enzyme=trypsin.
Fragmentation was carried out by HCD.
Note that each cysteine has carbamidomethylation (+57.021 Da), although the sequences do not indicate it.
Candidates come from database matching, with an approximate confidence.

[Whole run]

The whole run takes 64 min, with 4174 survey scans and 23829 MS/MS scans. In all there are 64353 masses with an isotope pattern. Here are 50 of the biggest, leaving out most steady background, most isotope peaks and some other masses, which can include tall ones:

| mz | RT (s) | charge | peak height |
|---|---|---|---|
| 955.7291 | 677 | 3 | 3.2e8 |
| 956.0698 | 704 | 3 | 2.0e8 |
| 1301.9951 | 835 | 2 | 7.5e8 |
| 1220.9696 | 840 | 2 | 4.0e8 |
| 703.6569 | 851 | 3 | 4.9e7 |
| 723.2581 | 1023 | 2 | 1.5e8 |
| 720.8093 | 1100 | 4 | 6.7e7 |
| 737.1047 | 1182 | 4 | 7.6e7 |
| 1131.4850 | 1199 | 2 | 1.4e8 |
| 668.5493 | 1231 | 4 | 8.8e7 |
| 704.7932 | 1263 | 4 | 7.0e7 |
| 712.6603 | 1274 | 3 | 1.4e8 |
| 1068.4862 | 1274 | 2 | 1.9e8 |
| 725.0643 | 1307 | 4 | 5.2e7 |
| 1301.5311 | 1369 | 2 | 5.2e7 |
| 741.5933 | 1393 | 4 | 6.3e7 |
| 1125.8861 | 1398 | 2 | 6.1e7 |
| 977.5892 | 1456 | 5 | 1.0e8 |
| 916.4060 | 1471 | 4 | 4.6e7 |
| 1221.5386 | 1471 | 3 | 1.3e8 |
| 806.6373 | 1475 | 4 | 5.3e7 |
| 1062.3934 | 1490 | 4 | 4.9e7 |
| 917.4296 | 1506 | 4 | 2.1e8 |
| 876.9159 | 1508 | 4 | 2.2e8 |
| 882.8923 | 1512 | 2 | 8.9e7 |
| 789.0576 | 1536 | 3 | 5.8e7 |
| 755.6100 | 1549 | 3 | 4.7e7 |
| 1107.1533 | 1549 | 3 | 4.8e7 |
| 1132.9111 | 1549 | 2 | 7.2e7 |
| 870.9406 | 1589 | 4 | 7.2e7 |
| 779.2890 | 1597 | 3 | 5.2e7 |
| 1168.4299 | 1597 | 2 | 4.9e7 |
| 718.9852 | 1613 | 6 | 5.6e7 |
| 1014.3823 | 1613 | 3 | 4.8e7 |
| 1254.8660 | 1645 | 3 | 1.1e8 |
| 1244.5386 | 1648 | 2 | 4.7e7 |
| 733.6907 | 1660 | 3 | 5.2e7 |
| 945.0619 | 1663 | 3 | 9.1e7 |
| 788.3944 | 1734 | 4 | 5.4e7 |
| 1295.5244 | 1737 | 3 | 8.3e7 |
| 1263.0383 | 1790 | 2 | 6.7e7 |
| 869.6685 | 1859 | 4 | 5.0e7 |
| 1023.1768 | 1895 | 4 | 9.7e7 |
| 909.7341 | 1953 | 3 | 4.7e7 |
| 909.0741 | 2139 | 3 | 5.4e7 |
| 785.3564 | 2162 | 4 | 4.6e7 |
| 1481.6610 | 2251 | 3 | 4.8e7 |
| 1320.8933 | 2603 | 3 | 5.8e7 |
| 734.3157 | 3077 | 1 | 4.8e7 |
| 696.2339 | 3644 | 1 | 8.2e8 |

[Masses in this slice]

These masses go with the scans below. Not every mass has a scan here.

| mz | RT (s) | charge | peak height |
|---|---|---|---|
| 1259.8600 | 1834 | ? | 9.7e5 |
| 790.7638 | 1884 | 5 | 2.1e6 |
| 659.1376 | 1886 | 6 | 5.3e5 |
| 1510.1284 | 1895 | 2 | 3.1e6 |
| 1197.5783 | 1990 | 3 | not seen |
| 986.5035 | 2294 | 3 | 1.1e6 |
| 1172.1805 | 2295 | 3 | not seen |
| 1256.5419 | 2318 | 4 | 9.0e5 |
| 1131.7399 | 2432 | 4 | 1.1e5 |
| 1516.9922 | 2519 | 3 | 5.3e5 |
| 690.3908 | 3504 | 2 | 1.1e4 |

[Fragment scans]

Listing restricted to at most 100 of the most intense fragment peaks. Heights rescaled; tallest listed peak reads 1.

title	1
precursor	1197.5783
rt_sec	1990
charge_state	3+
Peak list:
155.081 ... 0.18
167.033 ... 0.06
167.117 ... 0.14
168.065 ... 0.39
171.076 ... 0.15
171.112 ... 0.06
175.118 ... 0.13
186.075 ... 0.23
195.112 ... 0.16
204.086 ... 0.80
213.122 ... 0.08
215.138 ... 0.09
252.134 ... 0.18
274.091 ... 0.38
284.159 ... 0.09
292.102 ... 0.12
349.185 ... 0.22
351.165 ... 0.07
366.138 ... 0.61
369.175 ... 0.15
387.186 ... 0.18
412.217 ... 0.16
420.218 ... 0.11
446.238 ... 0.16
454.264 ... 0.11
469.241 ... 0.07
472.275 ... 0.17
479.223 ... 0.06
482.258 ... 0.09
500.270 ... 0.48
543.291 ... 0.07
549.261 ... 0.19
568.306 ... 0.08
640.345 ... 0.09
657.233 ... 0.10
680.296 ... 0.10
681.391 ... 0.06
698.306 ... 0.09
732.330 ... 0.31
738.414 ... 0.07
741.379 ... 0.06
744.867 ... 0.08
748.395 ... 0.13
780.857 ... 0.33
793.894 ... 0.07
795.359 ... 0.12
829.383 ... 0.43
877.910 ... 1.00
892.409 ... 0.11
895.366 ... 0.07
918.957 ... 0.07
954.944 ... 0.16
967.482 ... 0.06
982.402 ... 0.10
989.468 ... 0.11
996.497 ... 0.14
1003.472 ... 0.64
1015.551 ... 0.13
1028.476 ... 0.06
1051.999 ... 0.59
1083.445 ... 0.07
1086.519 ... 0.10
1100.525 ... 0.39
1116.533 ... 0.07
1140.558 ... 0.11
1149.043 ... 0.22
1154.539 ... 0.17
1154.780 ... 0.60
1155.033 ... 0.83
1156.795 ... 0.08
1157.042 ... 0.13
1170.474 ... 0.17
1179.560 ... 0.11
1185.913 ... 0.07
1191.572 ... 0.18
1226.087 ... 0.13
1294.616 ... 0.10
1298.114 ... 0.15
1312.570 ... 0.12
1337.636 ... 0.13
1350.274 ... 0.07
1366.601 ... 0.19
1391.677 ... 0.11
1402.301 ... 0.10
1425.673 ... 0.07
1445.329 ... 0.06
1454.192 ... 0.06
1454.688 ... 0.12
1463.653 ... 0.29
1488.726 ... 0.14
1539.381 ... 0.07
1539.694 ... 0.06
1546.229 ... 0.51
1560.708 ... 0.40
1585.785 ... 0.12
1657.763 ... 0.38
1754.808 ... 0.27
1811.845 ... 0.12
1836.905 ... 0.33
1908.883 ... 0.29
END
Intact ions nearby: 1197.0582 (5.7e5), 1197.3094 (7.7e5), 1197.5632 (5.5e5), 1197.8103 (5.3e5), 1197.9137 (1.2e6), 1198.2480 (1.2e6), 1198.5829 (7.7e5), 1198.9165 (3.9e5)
Peak annotations: no assignments
Leading candidate: no confident match

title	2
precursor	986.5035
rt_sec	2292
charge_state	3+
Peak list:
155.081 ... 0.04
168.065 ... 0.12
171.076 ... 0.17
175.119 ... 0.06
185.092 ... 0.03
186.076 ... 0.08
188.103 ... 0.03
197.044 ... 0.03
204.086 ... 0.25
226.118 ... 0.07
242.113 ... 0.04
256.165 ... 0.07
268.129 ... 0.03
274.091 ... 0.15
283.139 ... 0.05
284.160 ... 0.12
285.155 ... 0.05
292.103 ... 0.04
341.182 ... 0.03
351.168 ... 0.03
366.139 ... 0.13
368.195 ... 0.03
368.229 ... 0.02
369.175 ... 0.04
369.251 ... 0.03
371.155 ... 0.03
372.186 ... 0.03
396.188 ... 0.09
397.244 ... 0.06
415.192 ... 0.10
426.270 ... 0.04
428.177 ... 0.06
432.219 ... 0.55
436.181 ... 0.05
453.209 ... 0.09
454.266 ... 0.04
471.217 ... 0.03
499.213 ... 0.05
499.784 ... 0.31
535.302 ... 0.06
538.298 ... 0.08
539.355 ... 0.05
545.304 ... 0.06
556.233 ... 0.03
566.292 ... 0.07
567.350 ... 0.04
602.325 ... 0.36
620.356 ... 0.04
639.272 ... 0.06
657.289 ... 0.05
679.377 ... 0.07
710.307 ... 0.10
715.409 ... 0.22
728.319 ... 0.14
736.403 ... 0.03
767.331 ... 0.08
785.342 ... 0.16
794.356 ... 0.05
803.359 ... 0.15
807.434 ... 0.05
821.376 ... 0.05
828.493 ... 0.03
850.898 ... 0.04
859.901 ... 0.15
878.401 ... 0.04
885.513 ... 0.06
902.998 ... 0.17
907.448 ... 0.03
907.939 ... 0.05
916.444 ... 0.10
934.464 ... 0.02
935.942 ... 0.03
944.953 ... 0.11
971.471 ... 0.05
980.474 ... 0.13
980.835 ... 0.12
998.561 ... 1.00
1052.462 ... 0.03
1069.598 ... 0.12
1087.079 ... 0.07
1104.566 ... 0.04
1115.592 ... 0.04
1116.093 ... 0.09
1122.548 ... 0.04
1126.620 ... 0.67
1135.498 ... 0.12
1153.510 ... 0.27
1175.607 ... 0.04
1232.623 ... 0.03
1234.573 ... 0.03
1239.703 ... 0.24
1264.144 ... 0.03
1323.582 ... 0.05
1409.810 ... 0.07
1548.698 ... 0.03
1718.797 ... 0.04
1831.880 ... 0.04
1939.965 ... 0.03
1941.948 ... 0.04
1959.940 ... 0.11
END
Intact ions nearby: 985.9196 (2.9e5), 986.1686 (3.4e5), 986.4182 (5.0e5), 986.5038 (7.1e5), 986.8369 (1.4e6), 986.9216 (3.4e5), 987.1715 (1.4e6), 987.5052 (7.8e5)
Peak annotations: y11 (1323.582); y6-H2O++ (396.188); precursor-NH3+++ (980.835)
Leading candidate: MDMKPLVVLGLPAPTAPSGCLSFWEAK(ac)
ID confidence: 25%
Not ruled out: (ac)-MDMKPLVVLGLPAPTAPSGCLSFWEAK (5%); none of these (70%)

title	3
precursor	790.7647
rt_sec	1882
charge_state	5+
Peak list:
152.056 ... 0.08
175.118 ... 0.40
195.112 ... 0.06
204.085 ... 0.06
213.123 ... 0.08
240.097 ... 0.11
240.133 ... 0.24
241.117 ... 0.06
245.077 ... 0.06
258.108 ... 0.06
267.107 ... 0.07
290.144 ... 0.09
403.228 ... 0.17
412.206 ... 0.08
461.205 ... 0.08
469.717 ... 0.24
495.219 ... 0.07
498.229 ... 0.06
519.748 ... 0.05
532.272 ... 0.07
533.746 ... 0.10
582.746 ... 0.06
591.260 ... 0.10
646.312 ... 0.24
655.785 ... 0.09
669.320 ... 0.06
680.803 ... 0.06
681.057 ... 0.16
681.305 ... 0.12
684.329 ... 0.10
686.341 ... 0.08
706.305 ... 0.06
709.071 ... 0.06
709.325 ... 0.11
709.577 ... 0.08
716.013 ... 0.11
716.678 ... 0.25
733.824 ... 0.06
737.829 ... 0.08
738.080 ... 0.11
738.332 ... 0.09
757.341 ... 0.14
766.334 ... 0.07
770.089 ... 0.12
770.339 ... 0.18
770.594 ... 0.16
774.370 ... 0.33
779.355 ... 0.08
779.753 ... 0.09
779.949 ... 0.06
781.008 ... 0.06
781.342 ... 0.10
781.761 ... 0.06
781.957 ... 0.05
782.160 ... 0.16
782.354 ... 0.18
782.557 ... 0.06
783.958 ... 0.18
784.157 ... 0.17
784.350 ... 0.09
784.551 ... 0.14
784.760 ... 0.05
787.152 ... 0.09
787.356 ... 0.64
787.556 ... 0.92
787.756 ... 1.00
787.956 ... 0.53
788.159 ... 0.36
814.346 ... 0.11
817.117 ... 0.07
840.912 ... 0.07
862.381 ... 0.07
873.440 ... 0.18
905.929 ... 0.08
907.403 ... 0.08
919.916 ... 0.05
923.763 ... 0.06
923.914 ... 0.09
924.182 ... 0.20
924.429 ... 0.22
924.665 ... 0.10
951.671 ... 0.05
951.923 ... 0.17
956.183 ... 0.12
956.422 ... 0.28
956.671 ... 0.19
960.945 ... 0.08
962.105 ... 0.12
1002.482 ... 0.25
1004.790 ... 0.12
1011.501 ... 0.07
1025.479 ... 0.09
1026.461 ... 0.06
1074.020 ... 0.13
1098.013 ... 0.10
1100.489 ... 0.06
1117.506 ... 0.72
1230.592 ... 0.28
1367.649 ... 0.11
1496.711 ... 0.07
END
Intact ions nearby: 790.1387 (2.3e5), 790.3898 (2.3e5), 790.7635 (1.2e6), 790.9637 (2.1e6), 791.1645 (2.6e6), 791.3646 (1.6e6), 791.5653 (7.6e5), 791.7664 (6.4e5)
Peak annotations: y1 (175.118); y2 (290.144); y3 (403.228); y4 (532.272); y5 (646.312); y6 (774.370); y7 (873.440); y8 (1002.482); y9 (1117.506); y10 (1230.592); y11 (1367.649); y11++ (684.329); y14++ (840.912); y18++ (1098.013); y23+++ (923.763); y24+++ (962.105); y26+++ (1004.790); b6 (686.341); b7++ (412.206); b8++ (469.717); b9++ (498.229); b10++ (533.746); b11++ (591.260); b12++ (655.785); b13++ (706.305); b15++ (814.346); b21+++ (781.008); b24+++ (907.403); b27+++ (1026.461); y9-NH3 (1100.489); y16-NH3++ (960.945); b2-H2O (240.133); b2-NH3 (241.117); b6-NH3 (669.320); b8-NH3++ (461.205); b11-NH3++ (582.746); precursor-H2O^5 (787.152); precursor-NH3^5 (787.356); internal EQ-H2O (240.097); internal DE (245.077); internal EQ (258.108); internal EH (267.107); internal EHID (495.219); b21+++ 13C (781.342); precursor-NH3^5 13C (787.556); precursor-NH3^5 13C2 (787.756); precursor-NH3^5 13C3 (787.956)
Leading candidate: KELNSNHDGADETSEKEQQEAIEHIDEVQNEIDR
ID confidence: 99%

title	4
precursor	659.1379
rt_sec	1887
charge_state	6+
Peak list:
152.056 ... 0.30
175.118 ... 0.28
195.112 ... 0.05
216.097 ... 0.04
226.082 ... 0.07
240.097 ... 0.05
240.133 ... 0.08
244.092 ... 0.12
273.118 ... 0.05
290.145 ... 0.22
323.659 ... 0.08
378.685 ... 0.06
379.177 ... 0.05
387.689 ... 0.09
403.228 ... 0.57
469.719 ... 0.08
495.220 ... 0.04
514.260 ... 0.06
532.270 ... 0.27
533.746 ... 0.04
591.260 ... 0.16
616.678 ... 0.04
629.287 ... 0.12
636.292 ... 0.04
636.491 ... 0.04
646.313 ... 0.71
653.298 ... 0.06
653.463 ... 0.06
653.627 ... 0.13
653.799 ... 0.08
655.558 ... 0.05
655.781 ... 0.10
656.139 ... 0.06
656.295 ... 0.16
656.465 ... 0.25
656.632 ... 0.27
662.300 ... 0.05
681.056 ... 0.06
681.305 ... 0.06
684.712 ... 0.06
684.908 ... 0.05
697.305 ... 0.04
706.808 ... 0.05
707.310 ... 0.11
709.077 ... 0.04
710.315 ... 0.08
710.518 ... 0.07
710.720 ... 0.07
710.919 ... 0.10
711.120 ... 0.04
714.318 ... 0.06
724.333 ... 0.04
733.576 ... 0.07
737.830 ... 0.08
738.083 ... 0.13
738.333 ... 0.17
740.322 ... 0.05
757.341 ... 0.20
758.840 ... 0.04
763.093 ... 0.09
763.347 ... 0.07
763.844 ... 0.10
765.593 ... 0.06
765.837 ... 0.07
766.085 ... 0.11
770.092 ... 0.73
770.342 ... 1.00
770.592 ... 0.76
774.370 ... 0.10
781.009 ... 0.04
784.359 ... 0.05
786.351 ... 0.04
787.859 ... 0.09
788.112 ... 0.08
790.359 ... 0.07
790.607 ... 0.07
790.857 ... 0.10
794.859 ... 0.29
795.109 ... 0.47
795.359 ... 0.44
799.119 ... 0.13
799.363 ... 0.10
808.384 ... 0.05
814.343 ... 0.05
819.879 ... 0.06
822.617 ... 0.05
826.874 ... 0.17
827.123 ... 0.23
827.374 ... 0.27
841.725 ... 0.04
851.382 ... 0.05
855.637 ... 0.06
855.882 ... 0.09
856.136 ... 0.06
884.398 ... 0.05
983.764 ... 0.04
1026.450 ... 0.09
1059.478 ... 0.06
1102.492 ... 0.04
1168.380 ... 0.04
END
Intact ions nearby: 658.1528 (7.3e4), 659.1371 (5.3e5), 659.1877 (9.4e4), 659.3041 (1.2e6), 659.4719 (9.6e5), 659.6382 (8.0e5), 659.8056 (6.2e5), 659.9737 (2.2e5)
Same neutral mass as scan 3, at another charge and at about the same time. Shared peaks include that scan's b21+++, b27+++, y1, y2, y3, y4, y5 and y6.
Peak annotations: y1 (175.118); y2 (290.145); y3 (403.228); y4 (532.270); y5 (646.313); y5++ (323.659); y6 (774.370); y6++ (387.689); b8++ (469.719); b10++ (533.746); b11++ (591.260); b12++ (655.781); b15++ (814.343); b19+++ (714.318); b21+++ (781.009); b27+++ (1026.450); b28+++ (1059.478); y2-NH3 (273.118); y4-H2O (514.260); y5-NH3 (629.287); y6-H2O++ (378.685); y6-NH3++ (379.177); b2-H2O (240.133); b13-H2O++ (697.305); precursor-H2O^6 (656.139); precursor-NH3^6 (656.295); internal DGA (244.092); internal EHID (495.220); precursor-NH3^6 13C (656.465); precursor-NH3^6 13C2 (656.632)
Leading candidate: KELNSNHDGADETSEKEQQEAIEHIDEVQNEIDR
ID confidence: 90%

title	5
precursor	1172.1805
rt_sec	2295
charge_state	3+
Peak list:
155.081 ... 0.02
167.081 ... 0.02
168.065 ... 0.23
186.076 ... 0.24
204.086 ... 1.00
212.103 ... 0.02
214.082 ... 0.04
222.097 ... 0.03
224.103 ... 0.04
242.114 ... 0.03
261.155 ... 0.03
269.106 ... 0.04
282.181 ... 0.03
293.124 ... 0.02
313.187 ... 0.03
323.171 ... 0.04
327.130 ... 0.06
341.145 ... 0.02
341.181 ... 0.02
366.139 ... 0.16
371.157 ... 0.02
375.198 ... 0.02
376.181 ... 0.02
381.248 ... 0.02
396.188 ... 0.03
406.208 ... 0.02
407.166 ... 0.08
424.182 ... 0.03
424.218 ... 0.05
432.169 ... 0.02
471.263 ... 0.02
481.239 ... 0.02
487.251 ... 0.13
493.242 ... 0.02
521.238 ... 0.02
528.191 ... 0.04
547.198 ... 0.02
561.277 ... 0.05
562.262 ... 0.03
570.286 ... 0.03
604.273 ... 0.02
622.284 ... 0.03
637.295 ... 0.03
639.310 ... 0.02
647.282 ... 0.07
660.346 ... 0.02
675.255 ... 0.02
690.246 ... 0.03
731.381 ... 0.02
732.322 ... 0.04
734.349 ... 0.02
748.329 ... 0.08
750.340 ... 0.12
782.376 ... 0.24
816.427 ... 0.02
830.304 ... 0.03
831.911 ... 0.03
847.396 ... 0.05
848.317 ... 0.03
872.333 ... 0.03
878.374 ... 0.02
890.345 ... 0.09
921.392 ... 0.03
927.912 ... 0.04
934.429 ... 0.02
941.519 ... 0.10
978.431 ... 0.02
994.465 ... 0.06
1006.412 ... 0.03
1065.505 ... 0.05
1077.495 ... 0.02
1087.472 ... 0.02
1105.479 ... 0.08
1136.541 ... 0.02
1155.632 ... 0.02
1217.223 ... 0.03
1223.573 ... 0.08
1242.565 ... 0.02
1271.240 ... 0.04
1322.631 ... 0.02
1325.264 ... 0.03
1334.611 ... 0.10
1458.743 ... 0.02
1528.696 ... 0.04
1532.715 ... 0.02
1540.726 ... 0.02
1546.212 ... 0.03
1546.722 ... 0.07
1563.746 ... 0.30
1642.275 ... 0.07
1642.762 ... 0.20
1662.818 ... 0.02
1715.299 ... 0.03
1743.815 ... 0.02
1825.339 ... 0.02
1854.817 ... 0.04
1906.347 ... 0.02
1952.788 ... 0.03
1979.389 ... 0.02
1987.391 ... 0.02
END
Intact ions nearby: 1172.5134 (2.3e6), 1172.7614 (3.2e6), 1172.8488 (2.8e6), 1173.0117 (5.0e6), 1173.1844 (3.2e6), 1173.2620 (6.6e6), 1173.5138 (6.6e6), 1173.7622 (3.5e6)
Peak annotations: no assignments
Leading candidate: no peptide assigned

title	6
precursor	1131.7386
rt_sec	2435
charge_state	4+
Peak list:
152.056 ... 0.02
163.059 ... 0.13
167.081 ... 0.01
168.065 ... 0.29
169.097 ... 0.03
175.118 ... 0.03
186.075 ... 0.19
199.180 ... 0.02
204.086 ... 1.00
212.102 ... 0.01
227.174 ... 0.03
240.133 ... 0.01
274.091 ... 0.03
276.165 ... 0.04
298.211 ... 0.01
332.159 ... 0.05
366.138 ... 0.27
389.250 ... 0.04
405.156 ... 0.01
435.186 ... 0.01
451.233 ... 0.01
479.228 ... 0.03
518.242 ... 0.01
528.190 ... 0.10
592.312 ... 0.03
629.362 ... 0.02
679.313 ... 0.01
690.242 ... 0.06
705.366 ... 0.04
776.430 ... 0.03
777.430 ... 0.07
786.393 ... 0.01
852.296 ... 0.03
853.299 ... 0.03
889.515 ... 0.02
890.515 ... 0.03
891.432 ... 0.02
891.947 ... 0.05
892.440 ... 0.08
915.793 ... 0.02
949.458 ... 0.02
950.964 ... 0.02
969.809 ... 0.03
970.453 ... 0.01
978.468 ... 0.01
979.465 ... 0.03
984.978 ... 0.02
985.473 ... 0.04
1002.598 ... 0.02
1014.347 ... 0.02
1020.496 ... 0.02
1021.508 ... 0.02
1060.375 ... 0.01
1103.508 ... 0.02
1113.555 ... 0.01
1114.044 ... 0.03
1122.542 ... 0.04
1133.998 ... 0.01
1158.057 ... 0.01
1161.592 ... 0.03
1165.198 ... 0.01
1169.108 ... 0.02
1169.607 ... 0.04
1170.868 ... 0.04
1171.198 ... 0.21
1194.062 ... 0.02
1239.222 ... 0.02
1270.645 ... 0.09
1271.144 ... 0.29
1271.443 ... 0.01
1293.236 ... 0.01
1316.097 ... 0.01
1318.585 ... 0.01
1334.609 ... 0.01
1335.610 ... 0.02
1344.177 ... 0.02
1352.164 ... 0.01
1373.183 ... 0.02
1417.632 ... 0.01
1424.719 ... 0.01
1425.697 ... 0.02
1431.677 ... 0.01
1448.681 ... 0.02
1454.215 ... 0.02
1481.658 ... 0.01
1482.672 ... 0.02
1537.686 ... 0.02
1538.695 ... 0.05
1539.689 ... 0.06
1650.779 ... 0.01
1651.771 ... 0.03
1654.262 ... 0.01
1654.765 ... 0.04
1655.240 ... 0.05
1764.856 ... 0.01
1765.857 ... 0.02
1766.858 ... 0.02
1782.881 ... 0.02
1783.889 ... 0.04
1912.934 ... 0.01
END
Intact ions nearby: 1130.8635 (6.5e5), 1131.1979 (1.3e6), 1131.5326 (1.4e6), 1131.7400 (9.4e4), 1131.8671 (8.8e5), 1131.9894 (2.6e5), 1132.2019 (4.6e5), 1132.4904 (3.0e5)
Peak annotations: y6 (777.430); y12 (1424.719); y13++ (786.393); y17++ (985.473); y20++ (1114.044); y21++ (1194.062); y27+++ (1020.496); b4 (435.186); b6 (679.313); ox HexNAc-2H2O (168.065); ox HexNAc-H2O (186.075); ox HexNAc (204.086); ox HexHexNAc (366.138); ox Hex2HexNAc (528.190); Y1+++ (1170.868); Y0++ (1654.262); internal II-CO (199.180); internal II (227.174); internal PSF (332.159); internal PCF (405.156); internal PCFI (518.242); Y0++ 13C (1654.765)
Leading candidate: FTADMLQNCSGLVDPSFGFEEGKPCFIIK, glycosylated (about 1216 Da of glycan, composition uncertain)
ID confidence: 90%

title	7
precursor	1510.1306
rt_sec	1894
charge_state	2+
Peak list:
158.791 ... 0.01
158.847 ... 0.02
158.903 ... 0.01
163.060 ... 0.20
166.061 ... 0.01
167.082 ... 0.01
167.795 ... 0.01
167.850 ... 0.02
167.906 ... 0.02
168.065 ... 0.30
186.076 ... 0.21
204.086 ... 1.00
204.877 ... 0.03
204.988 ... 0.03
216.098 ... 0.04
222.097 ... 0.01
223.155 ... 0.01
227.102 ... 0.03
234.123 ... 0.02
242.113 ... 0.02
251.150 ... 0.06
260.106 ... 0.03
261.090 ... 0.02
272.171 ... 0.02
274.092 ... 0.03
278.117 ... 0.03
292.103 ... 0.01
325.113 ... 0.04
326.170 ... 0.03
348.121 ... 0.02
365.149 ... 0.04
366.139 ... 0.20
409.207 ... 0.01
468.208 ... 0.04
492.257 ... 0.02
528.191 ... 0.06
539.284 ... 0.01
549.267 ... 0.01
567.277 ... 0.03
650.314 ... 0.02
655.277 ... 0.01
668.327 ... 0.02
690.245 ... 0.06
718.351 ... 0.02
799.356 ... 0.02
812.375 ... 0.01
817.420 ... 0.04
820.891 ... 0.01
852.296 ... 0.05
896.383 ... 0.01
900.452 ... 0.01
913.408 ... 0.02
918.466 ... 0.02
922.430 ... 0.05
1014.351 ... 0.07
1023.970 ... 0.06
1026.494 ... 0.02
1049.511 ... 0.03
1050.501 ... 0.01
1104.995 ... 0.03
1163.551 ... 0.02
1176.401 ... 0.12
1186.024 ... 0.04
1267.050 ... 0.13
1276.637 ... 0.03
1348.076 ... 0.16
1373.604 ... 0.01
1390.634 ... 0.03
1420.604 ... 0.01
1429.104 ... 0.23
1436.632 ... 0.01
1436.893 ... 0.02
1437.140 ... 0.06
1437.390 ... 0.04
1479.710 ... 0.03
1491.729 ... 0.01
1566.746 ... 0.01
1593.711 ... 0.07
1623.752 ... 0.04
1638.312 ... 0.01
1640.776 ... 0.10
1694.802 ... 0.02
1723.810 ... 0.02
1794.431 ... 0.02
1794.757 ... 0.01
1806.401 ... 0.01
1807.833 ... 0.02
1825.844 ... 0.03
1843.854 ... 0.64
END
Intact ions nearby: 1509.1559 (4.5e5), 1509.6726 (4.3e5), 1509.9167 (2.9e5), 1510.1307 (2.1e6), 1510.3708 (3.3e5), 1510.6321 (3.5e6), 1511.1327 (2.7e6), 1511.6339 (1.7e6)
Peak annotations: y2 (272.171); y8 (918.466); b7 (799.356); y8-H2O (900.452)
Leading candidate: (pyro)-QSVVECIEVHDSEDECSDETYGVPPR
ID confidence: 60%
Not ruled out: none of these (40%)

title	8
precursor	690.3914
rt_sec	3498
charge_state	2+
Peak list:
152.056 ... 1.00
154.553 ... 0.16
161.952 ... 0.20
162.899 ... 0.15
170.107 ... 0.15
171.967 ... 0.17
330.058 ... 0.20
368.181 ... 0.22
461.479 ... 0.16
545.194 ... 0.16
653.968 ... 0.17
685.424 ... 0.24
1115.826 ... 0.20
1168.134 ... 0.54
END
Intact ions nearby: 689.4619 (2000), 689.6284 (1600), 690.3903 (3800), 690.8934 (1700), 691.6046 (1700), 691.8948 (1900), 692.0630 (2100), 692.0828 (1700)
Peak annotations: y6 (685.424)
Leading candidate: QHKDSVALKPTR
ID confidence: 60%
Not ruled out: none of these (40%)

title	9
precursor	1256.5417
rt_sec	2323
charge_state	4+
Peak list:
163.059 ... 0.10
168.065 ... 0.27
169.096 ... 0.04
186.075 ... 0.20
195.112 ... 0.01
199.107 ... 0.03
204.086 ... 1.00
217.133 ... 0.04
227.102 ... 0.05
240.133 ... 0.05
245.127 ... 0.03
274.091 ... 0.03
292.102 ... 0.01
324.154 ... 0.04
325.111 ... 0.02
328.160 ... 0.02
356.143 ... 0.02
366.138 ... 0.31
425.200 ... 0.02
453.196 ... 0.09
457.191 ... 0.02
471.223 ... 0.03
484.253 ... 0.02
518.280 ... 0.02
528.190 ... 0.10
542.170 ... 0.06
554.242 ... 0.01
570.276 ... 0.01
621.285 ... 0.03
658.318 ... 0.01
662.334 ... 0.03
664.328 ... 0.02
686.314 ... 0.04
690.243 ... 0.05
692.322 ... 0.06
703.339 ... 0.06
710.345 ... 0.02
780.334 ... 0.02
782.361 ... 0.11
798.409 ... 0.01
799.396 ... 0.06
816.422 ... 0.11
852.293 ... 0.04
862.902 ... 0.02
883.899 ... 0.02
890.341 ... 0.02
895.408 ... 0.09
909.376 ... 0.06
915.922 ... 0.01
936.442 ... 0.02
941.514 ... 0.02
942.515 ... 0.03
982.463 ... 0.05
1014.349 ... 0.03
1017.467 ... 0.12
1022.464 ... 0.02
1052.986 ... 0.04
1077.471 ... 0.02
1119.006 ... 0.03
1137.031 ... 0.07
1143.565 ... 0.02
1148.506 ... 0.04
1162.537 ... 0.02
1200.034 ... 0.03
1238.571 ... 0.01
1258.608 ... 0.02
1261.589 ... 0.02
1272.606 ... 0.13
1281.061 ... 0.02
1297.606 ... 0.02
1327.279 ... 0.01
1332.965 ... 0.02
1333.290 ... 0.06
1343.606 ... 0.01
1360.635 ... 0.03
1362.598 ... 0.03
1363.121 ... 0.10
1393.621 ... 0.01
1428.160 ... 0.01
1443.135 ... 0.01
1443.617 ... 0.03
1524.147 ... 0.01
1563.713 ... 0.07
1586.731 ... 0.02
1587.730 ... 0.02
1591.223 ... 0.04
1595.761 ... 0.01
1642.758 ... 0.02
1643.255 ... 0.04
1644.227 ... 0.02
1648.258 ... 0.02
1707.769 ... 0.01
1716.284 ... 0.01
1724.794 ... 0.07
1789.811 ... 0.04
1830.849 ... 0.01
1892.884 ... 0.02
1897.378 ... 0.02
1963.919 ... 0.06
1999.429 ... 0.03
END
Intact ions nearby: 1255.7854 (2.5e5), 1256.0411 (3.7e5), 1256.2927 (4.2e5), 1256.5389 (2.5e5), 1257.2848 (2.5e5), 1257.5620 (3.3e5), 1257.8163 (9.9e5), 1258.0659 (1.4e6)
Peak annotations: no assignments
Leading candidate: unassigned

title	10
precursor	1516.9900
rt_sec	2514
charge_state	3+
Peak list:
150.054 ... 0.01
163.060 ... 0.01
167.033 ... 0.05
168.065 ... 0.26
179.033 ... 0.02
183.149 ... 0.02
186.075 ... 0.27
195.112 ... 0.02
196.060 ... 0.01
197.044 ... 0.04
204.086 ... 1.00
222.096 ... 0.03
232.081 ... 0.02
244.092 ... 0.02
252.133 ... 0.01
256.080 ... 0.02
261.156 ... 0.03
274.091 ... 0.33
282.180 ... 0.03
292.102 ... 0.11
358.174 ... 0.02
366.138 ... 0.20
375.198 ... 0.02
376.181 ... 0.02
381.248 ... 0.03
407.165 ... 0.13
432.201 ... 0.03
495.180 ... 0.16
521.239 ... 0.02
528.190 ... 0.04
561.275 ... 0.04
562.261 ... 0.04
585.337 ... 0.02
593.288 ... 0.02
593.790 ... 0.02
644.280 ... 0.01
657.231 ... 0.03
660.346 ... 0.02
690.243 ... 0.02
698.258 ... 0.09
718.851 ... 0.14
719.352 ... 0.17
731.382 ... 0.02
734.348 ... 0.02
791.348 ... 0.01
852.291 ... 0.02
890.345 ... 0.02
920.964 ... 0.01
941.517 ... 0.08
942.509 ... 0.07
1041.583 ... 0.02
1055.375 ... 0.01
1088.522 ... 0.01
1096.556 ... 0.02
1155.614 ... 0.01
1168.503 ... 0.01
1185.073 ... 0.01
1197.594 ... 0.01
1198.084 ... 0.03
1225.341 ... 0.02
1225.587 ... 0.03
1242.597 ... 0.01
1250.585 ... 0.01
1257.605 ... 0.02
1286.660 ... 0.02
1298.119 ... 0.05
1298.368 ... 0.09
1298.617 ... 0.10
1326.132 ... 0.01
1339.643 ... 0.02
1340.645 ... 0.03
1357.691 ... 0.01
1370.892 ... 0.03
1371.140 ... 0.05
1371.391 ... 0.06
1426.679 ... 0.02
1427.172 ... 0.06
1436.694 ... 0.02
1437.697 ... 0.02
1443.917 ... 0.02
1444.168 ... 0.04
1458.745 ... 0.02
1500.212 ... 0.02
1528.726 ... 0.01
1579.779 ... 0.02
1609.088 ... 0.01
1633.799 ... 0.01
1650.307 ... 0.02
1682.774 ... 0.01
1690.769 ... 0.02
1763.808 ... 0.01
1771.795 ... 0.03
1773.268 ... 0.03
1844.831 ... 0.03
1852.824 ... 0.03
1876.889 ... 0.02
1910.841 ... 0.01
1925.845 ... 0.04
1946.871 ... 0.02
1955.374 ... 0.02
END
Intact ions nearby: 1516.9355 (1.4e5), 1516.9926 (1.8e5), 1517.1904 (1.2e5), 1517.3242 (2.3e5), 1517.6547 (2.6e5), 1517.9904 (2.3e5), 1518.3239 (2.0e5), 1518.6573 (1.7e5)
Peak annotations: no assignments
Leading candidate: none found

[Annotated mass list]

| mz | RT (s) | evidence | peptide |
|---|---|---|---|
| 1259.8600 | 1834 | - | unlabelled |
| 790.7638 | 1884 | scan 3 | KELNSNHDGADETSEKEQQEAIEHIDEVQNEIDR |
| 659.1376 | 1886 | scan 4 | KELNSNHDGADETSEKEQQEAIEHIDEVQNEIDR |
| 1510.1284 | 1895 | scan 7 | (pyro)-QSVVECIEVHDSEDECSDETYGVPPR (uncertain) |
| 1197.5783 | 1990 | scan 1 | unlabelled |
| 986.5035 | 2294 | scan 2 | MDMKPLVVLGLPAPTAPSGCLSFWEAK(ac) (only a guess) |
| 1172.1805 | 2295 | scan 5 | unlabelled |
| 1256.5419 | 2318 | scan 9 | unlabelled |
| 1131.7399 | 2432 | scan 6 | FTADMLQNCSGLVDPSFGFEEGKPCFIIK, glycosylated (about 1216 Da of glycan, composition uncertain) |
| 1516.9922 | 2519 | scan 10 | unlabelled |
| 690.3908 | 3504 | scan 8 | QHKDSVALKPTR (uncertain) |